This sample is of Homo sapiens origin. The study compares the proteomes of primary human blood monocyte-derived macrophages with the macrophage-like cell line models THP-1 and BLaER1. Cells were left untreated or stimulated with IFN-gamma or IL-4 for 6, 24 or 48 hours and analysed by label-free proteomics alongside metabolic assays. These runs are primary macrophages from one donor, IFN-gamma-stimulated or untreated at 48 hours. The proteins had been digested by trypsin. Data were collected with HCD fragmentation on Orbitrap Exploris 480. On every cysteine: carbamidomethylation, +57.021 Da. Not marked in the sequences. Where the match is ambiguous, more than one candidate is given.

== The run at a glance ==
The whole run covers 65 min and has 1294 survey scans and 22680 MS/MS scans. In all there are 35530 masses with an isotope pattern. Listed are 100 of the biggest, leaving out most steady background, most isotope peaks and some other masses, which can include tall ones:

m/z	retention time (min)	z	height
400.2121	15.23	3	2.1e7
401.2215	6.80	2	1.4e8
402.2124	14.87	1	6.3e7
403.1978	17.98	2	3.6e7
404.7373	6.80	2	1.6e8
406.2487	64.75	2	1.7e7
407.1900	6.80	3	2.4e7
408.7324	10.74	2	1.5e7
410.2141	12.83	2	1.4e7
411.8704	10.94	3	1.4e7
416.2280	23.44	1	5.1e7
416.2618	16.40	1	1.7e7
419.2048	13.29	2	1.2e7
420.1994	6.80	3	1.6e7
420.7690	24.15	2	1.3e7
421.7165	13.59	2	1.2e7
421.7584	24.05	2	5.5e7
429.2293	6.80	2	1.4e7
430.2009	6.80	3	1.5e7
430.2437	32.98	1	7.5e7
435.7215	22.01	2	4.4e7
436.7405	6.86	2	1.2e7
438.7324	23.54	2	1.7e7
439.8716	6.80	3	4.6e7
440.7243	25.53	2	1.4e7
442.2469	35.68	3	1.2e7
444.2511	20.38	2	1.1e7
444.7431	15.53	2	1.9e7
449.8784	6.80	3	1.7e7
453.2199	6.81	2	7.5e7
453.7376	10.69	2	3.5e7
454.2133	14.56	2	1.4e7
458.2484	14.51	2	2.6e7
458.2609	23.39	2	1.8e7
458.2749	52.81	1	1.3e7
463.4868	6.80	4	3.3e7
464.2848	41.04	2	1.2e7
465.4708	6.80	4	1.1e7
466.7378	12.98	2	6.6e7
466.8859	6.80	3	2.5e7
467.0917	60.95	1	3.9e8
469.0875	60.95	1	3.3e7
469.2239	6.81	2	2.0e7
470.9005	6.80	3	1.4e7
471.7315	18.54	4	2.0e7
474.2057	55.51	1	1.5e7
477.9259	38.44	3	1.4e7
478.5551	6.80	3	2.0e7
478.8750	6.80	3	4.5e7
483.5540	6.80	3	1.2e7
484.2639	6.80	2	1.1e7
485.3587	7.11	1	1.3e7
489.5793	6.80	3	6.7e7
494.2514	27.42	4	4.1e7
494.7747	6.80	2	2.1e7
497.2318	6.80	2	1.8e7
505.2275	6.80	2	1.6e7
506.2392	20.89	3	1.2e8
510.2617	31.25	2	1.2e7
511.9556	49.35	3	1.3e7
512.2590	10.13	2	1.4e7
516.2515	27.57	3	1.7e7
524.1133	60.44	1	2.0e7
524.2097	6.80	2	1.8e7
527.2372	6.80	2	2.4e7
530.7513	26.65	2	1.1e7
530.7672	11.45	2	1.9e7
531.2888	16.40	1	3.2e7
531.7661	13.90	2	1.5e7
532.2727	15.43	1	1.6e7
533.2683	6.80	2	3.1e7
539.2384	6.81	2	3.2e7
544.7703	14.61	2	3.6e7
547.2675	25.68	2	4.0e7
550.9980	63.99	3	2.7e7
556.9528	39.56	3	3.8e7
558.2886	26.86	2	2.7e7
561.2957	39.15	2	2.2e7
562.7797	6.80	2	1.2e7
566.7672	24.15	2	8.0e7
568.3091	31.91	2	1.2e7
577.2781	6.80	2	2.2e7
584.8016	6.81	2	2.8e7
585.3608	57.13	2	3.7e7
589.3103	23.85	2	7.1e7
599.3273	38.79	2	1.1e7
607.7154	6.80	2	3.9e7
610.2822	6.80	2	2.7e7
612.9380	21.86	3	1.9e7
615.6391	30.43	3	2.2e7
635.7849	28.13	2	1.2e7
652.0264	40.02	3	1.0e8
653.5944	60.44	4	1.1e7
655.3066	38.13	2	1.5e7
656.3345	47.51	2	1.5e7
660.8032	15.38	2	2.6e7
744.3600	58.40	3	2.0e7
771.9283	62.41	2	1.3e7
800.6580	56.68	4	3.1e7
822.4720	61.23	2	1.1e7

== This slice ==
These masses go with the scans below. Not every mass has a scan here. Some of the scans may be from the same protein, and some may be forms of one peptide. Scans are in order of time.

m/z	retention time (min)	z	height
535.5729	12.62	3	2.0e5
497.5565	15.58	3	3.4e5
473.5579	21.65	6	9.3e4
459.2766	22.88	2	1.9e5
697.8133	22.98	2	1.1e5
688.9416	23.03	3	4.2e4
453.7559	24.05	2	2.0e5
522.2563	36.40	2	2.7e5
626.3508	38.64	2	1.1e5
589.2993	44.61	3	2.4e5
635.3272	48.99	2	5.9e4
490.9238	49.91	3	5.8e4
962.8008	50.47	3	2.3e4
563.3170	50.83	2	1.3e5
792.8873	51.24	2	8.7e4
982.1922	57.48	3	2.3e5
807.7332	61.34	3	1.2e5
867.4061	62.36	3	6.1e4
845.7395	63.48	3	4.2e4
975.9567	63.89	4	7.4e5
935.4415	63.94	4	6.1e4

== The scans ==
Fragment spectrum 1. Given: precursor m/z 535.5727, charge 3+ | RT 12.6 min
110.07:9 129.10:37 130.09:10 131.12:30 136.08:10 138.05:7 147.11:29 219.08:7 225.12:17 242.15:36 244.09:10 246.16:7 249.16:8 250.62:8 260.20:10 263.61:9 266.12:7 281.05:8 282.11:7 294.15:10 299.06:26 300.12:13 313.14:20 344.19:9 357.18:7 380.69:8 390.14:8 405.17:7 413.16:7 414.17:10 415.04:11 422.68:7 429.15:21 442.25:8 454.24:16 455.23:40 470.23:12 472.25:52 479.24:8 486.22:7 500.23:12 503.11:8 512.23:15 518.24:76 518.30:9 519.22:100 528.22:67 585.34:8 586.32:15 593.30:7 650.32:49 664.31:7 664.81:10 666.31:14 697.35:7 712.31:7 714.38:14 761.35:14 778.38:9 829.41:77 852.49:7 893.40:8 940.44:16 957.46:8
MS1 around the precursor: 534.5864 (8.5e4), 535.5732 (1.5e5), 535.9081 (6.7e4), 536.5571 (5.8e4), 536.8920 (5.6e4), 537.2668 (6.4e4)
Assigned peaks:
  147.11 y1
  260.20 y2
  593.30 y5
  650.32 y6
  778.38 y7
  893.40 y8
  266.12 b3
  429.15 b4
  528.22 b5
  313.14 b6(2+)
  712.31 b7
  414.17 b8(2+)
  129.10 y1-H2O
  130.09 y1-NH3
  586.32 y6-CH4SO
  714.38 y7-CH4SO
  761.35 y7-NH3
  380.69 y7-H2O(2+)
  829.41 y8-CH4SO
  405.17 b8-H2O(2+)
  500.23 a5
  282.11 int. PSD-H2O
  300.12 int. PSD
  110.07 Imm-H
Proposed peptides:
- AGHM[+31.9898]VPSDQGDM[+15.9949]ALK - 0.90

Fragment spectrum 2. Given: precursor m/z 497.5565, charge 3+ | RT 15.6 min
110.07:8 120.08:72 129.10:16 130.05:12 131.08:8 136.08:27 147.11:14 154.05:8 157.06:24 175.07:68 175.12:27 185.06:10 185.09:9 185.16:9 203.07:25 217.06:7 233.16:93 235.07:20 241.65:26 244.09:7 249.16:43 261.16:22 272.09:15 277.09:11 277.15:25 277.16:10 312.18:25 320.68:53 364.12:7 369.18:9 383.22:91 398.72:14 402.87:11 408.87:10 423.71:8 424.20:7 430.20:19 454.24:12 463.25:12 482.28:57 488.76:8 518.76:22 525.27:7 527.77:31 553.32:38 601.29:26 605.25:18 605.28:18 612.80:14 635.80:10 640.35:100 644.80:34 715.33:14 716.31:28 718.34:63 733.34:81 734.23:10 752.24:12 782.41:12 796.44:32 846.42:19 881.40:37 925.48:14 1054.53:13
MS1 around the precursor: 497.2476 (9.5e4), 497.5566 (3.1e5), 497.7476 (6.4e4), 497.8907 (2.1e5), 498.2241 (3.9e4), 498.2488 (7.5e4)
Assigned peaks:
  175.12 y1
  312.18 y2
  383.22 y3
  482.28 y4
  241.65 y4(2+)
  553.32 y5
  277.16 y5(2+)
  640.35 y6
  320.68 y6(2+)
  796.44 y8
  398.72 y8(2+)
  925.48 y9
  463.25 y9(2+)
  1054.53 y10
  527.77 y10(2+)
  601.29 y11(2+)
  644.80 y12(2+)
  430.20 y12(3+)
  203.07 b2
  752.24 b7
  454.24 y9-H2O(2+)
  518.76 y10-H2O(2+)
  612.80 y12-CH4SO(2+)
  635.80 y12-H2O(2+)
  185.06 b2-H2O
  272.09 b3-H2O
  734.23 b7-H2O
  175.07 a2
  217.06 int. SM[+15.9949]-H2O
  235.07 int. SM[+15.9949]
  277.09 int. M[+15.9949]E
  364.12 int. SM[+15.9949]E
  110.07 Imm-H
Proposed peptides:
- DSSM[+15.9949]EEGVSAVAHR - 0.99
Looks chimeric with: FLQEEAEK, 2+, precursor 497.25. Ions: y1 147.11, b2 261.16, y5 605.28, b6 718.34, y6 733.34, y7 846.42

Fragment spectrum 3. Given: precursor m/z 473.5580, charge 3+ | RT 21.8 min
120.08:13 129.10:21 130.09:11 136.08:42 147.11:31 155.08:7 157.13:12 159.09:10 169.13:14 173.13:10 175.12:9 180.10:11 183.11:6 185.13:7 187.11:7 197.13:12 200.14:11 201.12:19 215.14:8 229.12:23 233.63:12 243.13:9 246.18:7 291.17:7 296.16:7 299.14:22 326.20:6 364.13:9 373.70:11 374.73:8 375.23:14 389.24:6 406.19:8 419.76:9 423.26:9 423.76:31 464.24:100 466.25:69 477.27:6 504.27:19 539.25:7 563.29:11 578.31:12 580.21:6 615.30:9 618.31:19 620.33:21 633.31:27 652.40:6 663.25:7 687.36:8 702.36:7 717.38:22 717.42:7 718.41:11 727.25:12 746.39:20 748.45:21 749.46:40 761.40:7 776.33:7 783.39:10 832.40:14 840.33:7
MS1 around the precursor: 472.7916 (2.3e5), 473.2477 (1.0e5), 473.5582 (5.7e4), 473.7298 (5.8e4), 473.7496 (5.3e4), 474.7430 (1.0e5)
Assigned peaks:
  175.12 y1
  466.25 y4
  233.63 y4(2+)
  580.21 b5
  727.25 b6
  840.33 b7
  663.25 b6-CH4SO
  776.33 b7-CH4SO
Proposed peptides:
- LMDM[+31.9898]GM[+15.9949]LLPGHR - 0.20
- LM[+31.9898]DMGM[+15.9949]LLPGHR - 0.10
Too few site-determining ions to place the modification firmly.

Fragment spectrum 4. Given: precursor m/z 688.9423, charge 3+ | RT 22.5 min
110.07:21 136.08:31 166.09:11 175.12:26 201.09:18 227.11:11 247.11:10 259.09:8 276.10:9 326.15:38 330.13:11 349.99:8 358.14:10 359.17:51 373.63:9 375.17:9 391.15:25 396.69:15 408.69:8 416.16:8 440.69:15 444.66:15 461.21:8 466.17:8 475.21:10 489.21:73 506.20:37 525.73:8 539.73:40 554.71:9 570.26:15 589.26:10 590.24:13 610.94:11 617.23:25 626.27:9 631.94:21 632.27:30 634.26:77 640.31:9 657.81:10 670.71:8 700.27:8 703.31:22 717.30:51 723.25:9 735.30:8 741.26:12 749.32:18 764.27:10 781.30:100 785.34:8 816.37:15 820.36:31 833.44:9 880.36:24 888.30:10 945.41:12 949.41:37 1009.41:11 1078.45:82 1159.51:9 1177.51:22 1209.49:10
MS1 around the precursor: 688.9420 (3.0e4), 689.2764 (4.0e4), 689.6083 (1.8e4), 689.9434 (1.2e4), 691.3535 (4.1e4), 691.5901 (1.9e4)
Assigned peaks:
  175.12 y1
  741.26 y5
  888.30 y6
  444.66 y6(2+)
  326.15 b3
  489.21 b4
  749.32 b6
  375.17 b6(2+)
  820.36 b7
  949.41 b8
  475.21 b8(2+)
  1078.45 b9
  539.73 b9(2+)
  1177.51 b10
  589.26 b10(2+)
  723.25 y5-H2O
  1159.51 b10-H2O
  461.21 a4
  330.13 int. AEE
  590.24 int. PYAEE
  110.07 Imm-H
  136.08 Imm-Y
Proposed peptides:
- TSHYPYAEEVM[+15.9949]QM[+31.9898]CDR - 0.90

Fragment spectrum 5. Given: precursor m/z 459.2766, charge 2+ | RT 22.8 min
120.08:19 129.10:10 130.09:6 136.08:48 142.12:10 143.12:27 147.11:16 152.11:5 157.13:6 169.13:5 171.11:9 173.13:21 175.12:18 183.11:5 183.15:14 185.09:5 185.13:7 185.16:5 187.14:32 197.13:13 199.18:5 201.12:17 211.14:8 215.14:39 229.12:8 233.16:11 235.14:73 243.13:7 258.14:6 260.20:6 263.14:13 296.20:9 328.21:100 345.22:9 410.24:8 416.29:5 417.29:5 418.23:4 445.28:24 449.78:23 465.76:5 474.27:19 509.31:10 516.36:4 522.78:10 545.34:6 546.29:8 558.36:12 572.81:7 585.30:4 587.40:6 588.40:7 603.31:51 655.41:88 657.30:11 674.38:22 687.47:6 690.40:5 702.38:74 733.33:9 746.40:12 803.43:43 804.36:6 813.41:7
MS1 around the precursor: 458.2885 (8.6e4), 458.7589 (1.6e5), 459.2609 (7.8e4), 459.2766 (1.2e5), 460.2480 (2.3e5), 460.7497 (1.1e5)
Assigned peaks:
  147.11 y1
  445.28 y4
  558.36 y5
  655.41 y6
  328.21 y6(2+)
  263.14 b2
  129.10 y1-H2O
  130.09 y1-NH3
  235.14 a2
  410.24 int. PIAQ
  509.31 int. PIAQV
  136.08 Imm-Y
Proposed peptides:
- YVPIAQVK - 0.95

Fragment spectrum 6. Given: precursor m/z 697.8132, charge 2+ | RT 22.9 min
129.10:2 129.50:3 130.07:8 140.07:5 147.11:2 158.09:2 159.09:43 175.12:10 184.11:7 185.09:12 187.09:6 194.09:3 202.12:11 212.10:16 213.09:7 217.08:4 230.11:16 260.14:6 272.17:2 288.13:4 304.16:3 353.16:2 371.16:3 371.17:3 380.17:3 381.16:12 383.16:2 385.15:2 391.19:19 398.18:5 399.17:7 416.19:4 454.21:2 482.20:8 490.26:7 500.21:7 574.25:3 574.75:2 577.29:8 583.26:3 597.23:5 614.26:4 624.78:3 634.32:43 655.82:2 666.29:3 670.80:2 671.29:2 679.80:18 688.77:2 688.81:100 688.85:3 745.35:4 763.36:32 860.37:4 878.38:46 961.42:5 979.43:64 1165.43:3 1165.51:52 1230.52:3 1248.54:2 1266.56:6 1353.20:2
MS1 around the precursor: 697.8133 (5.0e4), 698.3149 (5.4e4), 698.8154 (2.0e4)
Assigned peaks:
  175.12 y1
  304.16 y2
  391.19 y3
  490.26 y4
  577.29 y5
  634.32 y6
  763.36 y7
  878.38 y8
  979.43 y9
  1165.51 y10
  583.26 y10(2+)
  1266.56 y11
  230.11 b2
  416.19 b3
  158.09 y1-NH3
  745.35 y7-H2O
  860.37 y8-H2O
  961.42 y9-H2O
  574.25 y10-H2O(2+)
  574.75 y10-NH3(2+)
  1248.54 y11-H2O
  624.78 y11-H2O(2+)
  212.10 b2-H2O
  213.09 b2-NH3
  398.18 b3-H2O
  399.17 b3-NH3
  500.21 b4-NH3
  614.26 b5-H2O
  202.12 a2
  688.81 prec-H2O(2+)
  217.08 int. TD
  260.14 int. TW-CO
  288.13 int. TW
  159.09 Imm-W
Proposed peptides:
- QTWTDEGSVSER - 0.99

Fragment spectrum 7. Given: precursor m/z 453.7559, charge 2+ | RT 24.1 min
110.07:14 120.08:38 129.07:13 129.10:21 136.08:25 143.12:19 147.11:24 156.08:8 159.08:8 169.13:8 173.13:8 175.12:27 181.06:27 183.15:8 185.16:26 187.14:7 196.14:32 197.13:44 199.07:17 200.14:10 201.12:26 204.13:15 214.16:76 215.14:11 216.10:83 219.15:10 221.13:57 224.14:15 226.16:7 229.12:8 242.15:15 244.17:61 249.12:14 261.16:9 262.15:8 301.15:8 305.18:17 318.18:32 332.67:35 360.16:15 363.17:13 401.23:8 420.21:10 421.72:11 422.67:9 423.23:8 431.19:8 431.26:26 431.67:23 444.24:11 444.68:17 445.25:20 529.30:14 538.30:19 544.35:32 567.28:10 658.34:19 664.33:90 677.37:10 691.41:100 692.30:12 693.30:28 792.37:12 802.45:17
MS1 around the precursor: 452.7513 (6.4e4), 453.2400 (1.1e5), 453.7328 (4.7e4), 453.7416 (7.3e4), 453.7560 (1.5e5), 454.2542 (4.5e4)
Assigned peaks:
  147.11 y1
  204.13 y2
  318.18 y3
  431.26 y4
  544.35 y5
  691.41 y6
  216.10 b2
  363.17 b3
  129.10 y1-H2O
  301.15 y3-NH3
  802.45 y7-NH3
  199.07 b2-NH3
  120.08 Imm-F
Proposed peptides:
- SQFLINGK - 0.99

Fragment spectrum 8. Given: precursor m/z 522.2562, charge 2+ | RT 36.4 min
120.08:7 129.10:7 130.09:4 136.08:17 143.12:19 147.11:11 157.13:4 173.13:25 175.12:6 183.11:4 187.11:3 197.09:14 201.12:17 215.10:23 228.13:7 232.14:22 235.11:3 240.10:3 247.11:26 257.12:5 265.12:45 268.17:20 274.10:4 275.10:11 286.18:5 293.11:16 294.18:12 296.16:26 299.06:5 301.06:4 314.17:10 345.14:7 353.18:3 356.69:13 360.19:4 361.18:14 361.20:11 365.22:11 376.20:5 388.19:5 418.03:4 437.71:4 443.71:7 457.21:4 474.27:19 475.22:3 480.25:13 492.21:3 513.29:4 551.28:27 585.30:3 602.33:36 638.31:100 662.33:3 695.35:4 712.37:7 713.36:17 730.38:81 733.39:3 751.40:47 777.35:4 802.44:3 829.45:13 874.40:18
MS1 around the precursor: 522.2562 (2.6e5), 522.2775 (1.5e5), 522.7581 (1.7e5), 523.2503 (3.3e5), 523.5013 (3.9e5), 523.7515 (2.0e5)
Assigned peaks:
  147.11 y1
  294.18 y2
  365.22 y3
  480.25 y4
  551.28 y5
  638.31 y6
  751.40 y7
  376.20 y7(2+)
  293.11 b2
  129.10 y1-H2O
  130.09 y1-NH3
  733.39 y7-H2O
  275.10 b2-H2O
  388.19 b3-H2O
  475.22 b4-H2O
  265.12 a2
  274.10 int. SAD
  345.14 int. SADA
  120.08 Imm-F
  136.08 Imm-Y
Proposed peptides:
- EYLSADAFK - 0.99

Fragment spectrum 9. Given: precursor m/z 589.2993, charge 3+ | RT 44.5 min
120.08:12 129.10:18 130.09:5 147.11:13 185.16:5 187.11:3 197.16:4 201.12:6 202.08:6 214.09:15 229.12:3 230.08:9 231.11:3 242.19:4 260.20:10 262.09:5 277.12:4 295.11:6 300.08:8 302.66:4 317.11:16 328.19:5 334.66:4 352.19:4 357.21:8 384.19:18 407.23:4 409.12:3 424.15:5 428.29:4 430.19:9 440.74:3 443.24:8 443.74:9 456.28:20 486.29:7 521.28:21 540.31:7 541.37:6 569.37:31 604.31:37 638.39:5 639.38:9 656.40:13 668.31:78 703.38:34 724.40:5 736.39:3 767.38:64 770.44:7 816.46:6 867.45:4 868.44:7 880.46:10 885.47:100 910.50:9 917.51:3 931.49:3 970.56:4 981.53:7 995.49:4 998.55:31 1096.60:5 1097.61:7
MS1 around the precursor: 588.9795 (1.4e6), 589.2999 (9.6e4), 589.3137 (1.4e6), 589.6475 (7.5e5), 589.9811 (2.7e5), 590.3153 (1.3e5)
Assigned peaks:
  147.11 y1
  260.20 y2
  486.29 y4
  724.40 y6
  910.50 y8
  1096.60 y10
  736.39 y13(2+)
  295.11 b2
  424.15 b3
  129.10 y1-H2O
  130.09 y1-NH3
  231.11 b2-CH4SO
  120.08 Imm-F
Proposed peptides:
- FM[+15.9949]EFVSVSVTHPELK - 0.90
Looks chimeric with: KLDVLSNDLVM[+15.9949]NM[+15.9949]LK, 3+, precursor 588.98. Ions: b2 242.19, b3 357.21, y3 407.23, b4 456.28, y4 521.28, b5 569.37, b6 656.40, y5 668.31, y6 767.38, b7 770.44, y7 880.46, b8 885.47, y8 995.49, b9 998.55, b10 1097.61

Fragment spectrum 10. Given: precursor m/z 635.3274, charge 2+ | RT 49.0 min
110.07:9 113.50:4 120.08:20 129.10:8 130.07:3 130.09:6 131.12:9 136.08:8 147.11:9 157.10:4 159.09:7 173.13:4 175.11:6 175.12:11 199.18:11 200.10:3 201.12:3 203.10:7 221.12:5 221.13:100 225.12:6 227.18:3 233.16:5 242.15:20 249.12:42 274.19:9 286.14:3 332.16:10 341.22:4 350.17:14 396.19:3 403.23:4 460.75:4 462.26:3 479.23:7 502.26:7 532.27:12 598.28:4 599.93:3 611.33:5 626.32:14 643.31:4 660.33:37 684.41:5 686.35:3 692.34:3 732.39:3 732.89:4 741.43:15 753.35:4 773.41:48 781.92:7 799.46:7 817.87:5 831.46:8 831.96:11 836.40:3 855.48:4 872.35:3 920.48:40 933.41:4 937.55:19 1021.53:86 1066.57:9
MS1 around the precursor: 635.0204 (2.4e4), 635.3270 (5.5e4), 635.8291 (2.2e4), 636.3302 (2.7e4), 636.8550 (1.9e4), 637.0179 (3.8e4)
Assigned peaks:
  175.12 y1
  274.19 y2
  403.23 y3
  532.27 y4
  660.33 y5
  773.41 y6
  920.48 y7
  460.75 y7(2+)
  1021.53 y8
  249.12 b2
  350.17 b3
  643.31 y5-NH3
  502.26 y8-H2O(2+)
  332.16 b3-H2O
  479.23 b4-H2O
  221.13 a2
  626.32 prec-H2O(2+)
  396.19 int. FTF
  120.08 Imm-F
Proposed peptides:
- TFTFLQEEVR - 0.99
Looks chimeric with: LQVVLEHM[+15.9949]PVGPDAILR, 3+, precursor 635.02. Ions: b2 242.15, b3 341.22, y6 684.41, y7 741.43, y9 937.55

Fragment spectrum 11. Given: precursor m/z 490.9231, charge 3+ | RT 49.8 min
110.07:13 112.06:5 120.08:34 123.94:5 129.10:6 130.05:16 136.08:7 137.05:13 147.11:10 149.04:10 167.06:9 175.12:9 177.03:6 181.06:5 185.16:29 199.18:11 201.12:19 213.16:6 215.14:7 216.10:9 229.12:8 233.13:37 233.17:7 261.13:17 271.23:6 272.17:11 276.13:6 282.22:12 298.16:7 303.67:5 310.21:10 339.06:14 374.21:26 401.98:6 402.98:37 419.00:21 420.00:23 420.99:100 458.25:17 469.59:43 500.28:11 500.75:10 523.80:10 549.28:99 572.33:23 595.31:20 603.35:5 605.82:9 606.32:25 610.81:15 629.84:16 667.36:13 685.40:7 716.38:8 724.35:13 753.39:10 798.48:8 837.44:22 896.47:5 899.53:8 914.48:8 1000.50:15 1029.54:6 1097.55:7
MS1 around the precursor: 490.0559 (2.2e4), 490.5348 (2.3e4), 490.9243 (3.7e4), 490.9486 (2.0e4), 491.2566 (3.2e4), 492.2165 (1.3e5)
Assigned peaks:
  175.12 y1
  272.17 y2
  458.25 y3
  595.31 y4
  298.16 y4(2+)
  724.35 y5
  837.44 y6
  1000.50 y7
  500.75 y7(2+)
  1097.55 y8
  549.28 y8(2+)
  605.82 y9(2+)
  261.13 b2
  374.21 b3
  310.21 b3-CH4SO
  233.13 a2
  469.59 prec-CH4SO(3+)
  110.07 Imm-H
  136.08 Imm-Y
Proposed peptides:
- M[+15.9949]LIPYIEHWPR - 0.99

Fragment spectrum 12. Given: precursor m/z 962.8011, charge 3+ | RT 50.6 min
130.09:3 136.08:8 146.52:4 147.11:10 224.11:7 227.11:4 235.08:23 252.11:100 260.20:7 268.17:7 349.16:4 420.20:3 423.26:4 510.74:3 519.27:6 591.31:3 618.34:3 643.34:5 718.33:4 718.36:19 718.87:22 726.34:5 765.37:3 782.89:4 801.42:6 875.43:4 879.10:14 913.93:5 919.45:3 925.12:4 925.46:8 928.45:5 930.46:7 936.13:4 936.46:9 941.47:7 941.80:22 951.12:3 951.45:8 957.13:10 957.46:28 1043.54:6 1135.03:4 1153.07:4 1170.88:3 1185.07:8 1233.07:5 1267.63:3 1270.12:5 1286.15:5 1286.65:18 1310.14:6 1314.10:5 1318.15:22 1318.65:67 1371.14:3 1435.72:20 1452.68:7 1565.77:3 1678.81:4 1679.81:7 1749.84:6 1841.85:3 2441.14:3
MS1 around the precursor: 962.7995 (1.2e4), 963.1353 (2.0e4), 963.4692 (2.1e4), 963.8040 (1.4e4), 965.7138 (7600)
Assigned peaks:
  147.11 y1
  260.20 y2
  423.26 y3
  643.34 y5
  801.42 y7
  930.46 y8
  1043.54 y9
  1267.63 y11
  1435.72 y13
  718.36 y13(2+)
  782.89 y14(2+)
  1678.81 y15
  1749.84 y16
  875.43 y16(2+)
  1135.03 y20(2+)
  1318.15 y24(2+)
  879.10 y24(3+)
  252.11 b2
  349.16 b3
  420.20 b4
  519.27 b5
  618.34 b6
  765.37 b7
  951.45 b8
  726.34 b13(2+)
  1314.10 b24(2+)
  130.09 y1-NH3
  1286.15 y24-CH4SO(2+)
  235.08 b2-NH3
  510.74 b9-H2O(2+)
  224.11 a2
  941.47 prec-CH4SO(3+)
  957.13 prec-NH3(3+)
  268.17 int. PAV
  136.08 Imm-Y
  718.87 y13(2+) M+1
  957.46 prec-NH3(3+) M+1
  1318.65 y24(2+) M+1
  1679.81 y15 M+1
Proposed peptides:
- NHPAVVM[+15.9949]WSVANEPASHLESAGYYLK - 0.99

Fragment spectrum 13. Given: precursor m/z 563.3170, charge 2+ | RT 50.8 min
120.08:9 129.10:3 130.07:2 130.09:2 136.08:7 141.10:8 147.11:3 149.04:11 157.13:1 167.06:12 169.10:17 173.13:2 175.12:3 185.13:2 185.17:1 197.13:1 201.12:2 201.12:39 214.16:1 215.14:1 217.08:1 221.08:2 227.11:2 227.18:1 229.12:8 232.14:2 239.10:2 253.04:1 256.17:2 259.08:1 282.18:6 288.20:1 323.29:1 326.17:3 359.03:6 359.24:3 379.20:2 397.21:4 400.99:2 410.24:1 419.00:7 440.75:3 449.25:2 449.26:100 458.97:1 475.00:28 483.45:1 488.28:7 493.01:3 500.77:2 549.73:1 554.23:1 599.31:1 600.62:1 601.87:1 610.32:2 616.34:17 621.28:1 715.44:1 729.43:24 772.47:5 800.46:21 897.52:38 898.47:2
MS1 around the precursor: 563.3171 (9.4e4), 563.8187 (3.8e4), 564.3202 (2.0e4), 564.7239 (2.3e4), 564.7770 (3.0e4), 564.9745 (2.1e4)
Assigned peaks:
  175.12 y1
  288.20 y2
  359.24 y3
  488.28 y4
  616.34 y5
  729.43 y6
  800.46 y7
  897.52 y8
  449.26 y8(2+)
  229.12 b2
  326.17 b3
  397.21 b4
  599.31 y5-NH3
  440.75 y8-NH3(2+)
  379.20 b4-H2O
  201.12 a2
  141.10 int. PA-CO
  157.13 int. AL-CO
  169.10 int. PA
  185.13 int. AL
  282.18 int. LPA
  410.24 int. PALQ
  610.32 int. PALQEA
Proposed peptides:
- DLPALQEALR - 0.99

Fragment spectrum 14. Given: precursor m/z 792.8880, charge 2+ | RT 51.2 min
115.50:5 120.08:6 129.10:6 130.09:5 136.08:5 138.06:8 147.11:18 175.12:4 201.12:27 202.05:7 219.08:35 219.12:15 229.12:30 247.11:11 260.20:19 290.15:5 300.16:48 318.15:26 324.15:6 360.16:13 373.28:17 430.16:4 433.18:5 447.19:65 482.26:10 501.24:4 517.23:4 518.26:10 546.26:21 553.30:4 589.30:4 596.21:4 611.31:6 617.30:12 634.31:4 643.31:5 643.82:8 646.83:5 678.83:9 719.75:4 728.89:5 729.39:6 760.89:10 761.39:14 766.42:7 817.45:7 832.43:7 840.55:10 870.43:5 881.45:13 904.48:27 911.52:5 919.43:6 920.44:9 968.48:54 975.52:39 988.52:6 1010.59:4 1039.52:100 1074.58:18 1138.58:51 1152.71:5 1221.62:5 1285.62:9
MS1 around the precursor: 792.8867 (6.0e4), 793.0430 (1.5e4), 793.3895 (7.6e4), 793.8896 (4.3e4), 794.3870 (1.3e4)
Assigned peaks:
  147.11 y1
  260.20 y2
  373.28 y3
  766.42 y6
  881.45 y7
  968.48 y8
  1039.52 y9
  1138.58 y10
  1285.62 y11
  643.31 y11(2+)
  678.83 y12(2+)
  229.12 b2
  300.16 b3
  447.19 b4
  546.26 b5
  617.30 b6
  129.10 y1-H2O
  130.09 y1-NH3
  1221.62 y11-CH4SO
  611.31 y11-CH4SO(2+)
  634.31 y11-H2O(2+)
  646.83 y12-CH4SO(2+)
  482.26 b5-CH4SO
  553.30 b6-CH4SO
  201.12 a2
  518.26 a5
  589.30 a6
  760.89 prec-CH4SO(2+)
  219.08 int. AM[+15.9949]
  219.12 int. M[+15.9949]V-CO
  247.11 int. M[+15.9949]V
  318.15 int. AM[+15.9949]V
  761.39 prec-CH4SO(2+) M+1
Proposed peptides:
- DLAM[+15.9949]VASDM[+31.9898]MVLLK - 0.45
- DLAM[+15.9949]VASDMM[+31.9898]VLLK - 0.45
Too few site-determining ions to place the modification firmly.

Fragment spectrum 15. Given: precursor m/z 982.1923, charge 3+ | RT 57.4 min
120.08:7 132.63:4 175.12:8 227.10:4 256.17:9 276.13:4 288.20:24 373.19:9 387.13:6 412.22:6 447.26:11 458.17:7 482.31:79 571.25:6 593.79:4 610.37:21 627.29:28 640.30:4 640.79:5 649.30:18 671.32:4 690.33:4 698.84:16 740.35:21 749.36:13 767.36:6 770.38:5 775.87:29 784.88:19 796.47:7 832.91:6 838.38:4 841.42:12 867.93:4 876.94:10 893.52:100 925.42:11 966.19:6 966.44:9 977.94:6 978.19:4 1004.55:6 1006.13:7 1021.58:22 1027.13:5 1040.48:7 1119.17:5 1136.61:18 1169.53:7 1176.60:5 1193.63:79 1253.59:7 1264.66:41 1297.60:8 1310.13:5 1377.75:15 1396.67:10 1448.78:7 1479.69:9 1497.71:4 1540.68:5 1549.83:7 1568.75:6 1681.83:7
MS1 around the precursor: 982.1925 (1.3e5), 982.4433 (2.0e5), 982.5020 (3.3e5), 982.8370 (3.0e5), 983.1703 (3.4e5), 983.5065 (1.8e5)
Assigned peaks: none made
Proposed peptides: not identified

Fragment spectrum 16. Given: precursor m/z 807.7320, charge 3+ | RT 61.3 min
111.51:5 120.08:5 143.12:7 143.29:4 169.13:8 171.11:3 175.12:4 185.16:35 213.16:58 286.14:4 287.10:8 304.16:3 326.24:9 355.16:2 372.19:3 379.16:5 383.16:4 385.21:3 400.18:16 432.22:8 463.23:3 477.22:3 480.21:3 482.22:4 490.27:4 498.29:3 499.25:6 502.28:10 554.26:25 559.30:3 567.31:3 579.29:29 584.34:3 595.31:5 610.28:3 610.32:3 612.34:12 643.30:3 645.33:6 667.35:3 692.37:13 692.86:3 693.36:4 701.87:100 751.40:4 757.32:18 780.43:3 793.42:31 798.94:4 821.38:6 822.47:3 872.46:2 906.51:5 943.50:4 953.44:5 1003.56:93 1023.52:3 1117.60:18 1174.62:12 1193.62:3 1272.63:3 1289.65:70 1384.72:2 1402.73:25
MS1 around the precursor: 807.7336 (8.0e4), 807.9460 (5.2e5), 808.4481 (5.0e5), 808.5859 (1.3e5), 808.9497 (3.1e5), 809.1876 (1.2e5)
Assigned peaks:
  554.26 y4
  667.35 y5
  780.43 y6
  1023.52 y8
  1193.62 y10
  610.28 b5
  757.32 b6
  379.16 b6(2+)
  953.44 b8
  477.22 b8(2+)
  643.30 b11(2+)
  821.38 b14(2+)
  490.27 y4-CH4SO
  120.08 Imm-F
Proposed peptides:
- HETEIM[+15.9949]PVFQGLNELIPM[+15.9949]YK - 0.90

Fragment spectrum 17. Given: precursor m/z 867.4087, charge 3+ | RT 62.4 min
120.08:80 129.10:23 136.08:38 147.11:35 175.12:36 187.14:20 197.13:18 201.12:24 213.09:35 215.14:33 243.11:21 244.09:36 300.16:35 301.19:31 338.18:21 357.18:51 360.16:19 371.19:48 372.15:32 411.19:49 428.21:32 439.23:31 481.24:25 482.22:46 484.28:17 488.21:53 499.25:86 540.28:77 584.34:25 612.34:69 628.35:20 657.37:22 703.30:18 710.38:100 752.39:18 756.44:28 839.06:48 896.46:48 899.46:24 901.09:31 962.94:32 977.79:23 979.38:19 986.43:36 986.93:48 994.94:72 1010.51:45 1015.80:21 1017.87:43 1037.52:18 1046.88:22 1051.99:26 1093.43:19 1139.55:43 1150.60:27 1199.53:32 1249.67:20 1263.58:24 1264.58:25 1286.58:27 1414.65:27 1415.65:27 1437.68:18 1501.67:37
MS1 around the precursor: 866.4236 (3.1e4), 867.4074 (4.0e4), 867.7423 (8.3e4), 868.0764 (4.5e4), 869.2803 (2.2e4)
Assigned peaks:
  175.12 y1
  338.18 y2
  439.23 y3
  540.28 y4
  710.38 y6
  896.46 y7
  1010.51 y8
  1139.55 y9
  1286.58 y10
  1414.65 y12
  1501.67 y13
  994.94 y17(2+)
  244.09 b2
  357.18 b3
  428.21 b4
  499.25 b5
  612.34 b6
  1437.68 y13-CH4SO
  962.94 y17-CH4SO(2+)
  986.43 y17-NH3(2+)
  411.19 b4-NH3
  481.24 b5-H2O
  482.22 b5-NH3
  584.34 a6
  187.14 int. LT-CO
  197.13 int. LT-H2O
  213.09 int. PD
  215.14 int. LT
  300.16 int. DLA
  360.16 int. PDF
  371.19 int. DLAA
  488.21 int. PDFQ
  120.08 Imm-F
  136.08 Imm-Y
  986.93 y17-NH3(2+) M+1
  1415.65 y12 M+1
Proposed peptides:
- QDLAAIPDFQSGAM[+15.9949]ENWGLTTYR - 0.99

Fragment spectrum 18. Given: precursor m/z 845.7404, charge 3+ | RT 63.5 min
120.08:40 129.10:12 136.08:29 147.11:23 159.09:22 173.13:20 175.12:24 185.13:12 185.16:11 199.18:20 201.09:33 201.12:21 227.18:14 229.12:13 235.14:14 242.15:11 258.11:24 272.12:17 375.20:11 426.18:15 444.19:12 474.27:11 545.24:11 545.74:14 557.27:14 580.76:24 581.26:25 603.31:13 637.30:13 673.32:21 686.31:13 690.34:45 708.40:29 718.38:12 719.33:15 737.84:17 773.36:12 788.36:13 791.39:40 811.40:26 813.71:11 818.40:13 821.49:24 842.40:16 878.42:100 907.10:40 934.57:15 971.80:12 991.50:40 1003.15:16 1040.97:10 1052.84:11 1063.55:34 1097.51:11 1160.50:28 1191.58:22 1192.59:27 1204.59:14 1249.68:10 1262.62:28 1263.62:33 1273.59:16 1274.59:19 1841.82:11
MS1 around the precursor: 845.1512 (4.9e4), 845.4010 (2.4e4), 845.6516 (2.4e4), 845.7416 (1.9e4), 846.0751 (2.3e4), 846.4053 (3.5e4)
Assigned peaks:
  175.12 y1
  375.20 y3
  474.27 y4
  603.31 y5
  690.34 y6
  791.39 y7
  878.42 y8
  991.50 y9
  1191.58 y11
  1262.62 y12
  258.11 b2
  444.19 b3
  557.27 b4
  686.31 b5
  1160.50 b10
  1273.59 b11
  673.32 y6-NH3
  426.18 b3-H2O
  242.15 int. GAI
  272.12 int. AEA
  159.09 Imm-W
  1192.59 y11 M+1
  1263.62 y12 M+1
  1274.59 b11 M+1
Proposed peptides:
- EQWLEAM[+15.9949]QGAIAEALSTSEVAER - 0.99

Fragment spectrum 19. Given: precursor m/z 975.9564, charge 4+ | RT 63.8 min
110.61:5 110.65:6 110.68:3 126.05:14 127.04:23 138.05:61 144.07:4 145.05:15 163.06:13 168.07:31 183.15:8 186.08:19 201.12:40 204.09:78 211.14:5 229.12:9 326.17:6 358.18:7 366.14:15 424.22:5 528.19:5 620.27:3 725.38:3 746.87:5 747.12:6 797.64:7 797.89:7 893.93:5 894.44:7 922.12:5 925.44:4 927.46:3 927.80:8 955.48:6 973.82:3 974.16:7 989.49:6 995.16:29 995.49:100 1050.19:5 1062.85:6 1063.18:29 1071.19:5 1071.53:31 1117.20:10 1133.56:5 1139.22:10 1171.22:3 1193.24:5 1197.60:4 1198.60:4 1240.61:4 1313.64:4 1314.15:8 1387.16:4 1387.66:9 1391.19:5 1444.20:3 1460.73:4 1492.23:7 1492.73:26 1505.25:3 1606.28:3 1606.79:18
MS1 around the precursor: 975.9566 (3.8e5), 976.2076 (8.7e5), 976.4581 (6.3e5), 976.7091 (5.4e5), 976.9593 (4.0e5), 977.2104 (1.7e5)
Assigned peaks: none made
Proposed peptides: no reliable match

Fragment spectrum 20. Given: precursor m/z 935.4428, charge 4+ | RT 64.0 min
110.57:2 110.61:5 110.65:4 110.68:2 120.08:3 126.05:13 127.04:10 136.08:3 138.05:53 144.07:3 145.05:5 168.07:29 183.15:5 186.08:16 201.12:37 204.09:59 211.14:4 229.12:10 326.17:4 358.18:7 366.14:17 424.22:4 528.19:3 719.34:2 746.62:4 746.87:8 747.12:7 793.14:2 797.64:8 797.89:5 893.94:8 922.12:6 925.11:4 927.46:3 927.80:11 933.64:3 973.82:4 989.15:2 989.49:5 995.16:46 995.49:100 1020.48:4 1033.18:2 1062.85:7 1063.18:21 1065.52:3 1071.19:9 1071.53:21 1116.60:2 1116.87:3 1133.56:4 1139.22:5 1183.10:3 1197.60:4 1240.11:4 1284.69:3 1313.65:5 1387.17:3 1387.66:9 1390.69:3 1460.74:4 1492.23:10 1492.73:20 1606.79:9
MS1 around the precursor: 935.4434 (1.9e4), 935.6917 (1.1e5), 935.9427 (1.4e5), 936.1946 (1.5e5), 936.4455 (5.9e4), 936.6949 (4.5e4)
Assigned peaks: none made
Proposed peptides: no reliable match

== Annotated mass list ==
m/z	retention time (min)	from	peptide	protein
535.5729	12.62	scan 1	AGHM[+31.9898]VPSDQGDM[+15.9949]ALK	SCPEP1
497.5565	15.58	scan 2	DSSM[+15.9949]EEGVSAVAHR	TCIRG1
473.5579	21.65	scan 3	LMDM[+31.9898]GM[+15.9949]LLPGHR (only a guess)	ARAP1, if the peptide is right
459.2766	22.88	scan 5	YVPIAQVK	GPNMB
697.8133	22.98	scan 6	QTWTDEGSVSER	ERAP1
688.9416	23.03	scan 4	TSHYPYAEEVM[+15.9949]QM[+31.9898]CDR	GUSB
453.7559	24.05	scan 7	SQFLINGK	GUSB
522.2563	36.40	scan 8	EYLSADAFK	ERAP1
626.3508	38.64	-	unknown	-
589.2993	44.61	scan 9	FM[+15.9949]EFVSVSVTHPELK	ERAP1
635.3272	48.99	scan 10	TFTFLQEEVR	TCIRG1
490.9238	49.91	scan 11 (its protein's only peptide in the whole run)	M[+15.9949]LIPYIEHWPR	COQ9 (rests on one peptide)
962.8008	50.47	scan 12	NHPAVVM[+15.9949]WSVANEPASHLESAGYYLK	GUSB
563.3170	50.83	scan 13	DLPALQEALR	TCIRG1
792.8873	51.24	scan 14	DLAM[+15.9949]VASDM[+31.9898]MVLLK (site uncertain)	SCPEP1
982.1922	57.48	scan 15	unknown	-
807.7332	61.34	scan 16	HETEIM[+15.9949]PVFQGLNELIPM[+15.9949]YK	ERAP1
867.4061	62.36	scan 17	QDLAAIPDFQSGAM[+15.9949]ENWGLTTYR	ERAP1
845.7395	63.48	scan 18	EQWLEAM[+15.9949]QGAIAEALSTSEVAER	ARAP1
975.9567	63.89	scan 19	unknown	-
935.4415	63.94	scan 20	unknown	-

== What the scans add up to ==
- Scans 1 and 14: 2 peptides of Retinoid-inducible serine carboxypeptidase (SCPEP1, Q9HB40). These scans cover residues 134-147 and 429-443 of its 452 residues.
- Scans 2, 10 and 13: 3 peptides of V-type proton ATPase 116 kDa subunit a 3 (TCIRG1, Q13488). These scans cover residues 64-73 and 328-351 of its 830 residues.
- Scans 4, 7 and 12: 3 peptides of Beta-glucuronidase (GUSB, P08236). These scans cover residues 334-341, 383-398 and 439-464 of its 651 residues.
- Scans 6, 8, 9, 16 and 17: 5 peptides of Endoplasmic reticulum aminopeptidase 1 (ERAP1, Q9NZ08). These scans cover residues 306-328, 381-395, 450-458, 666-685 and 714-725 of its 941 residues.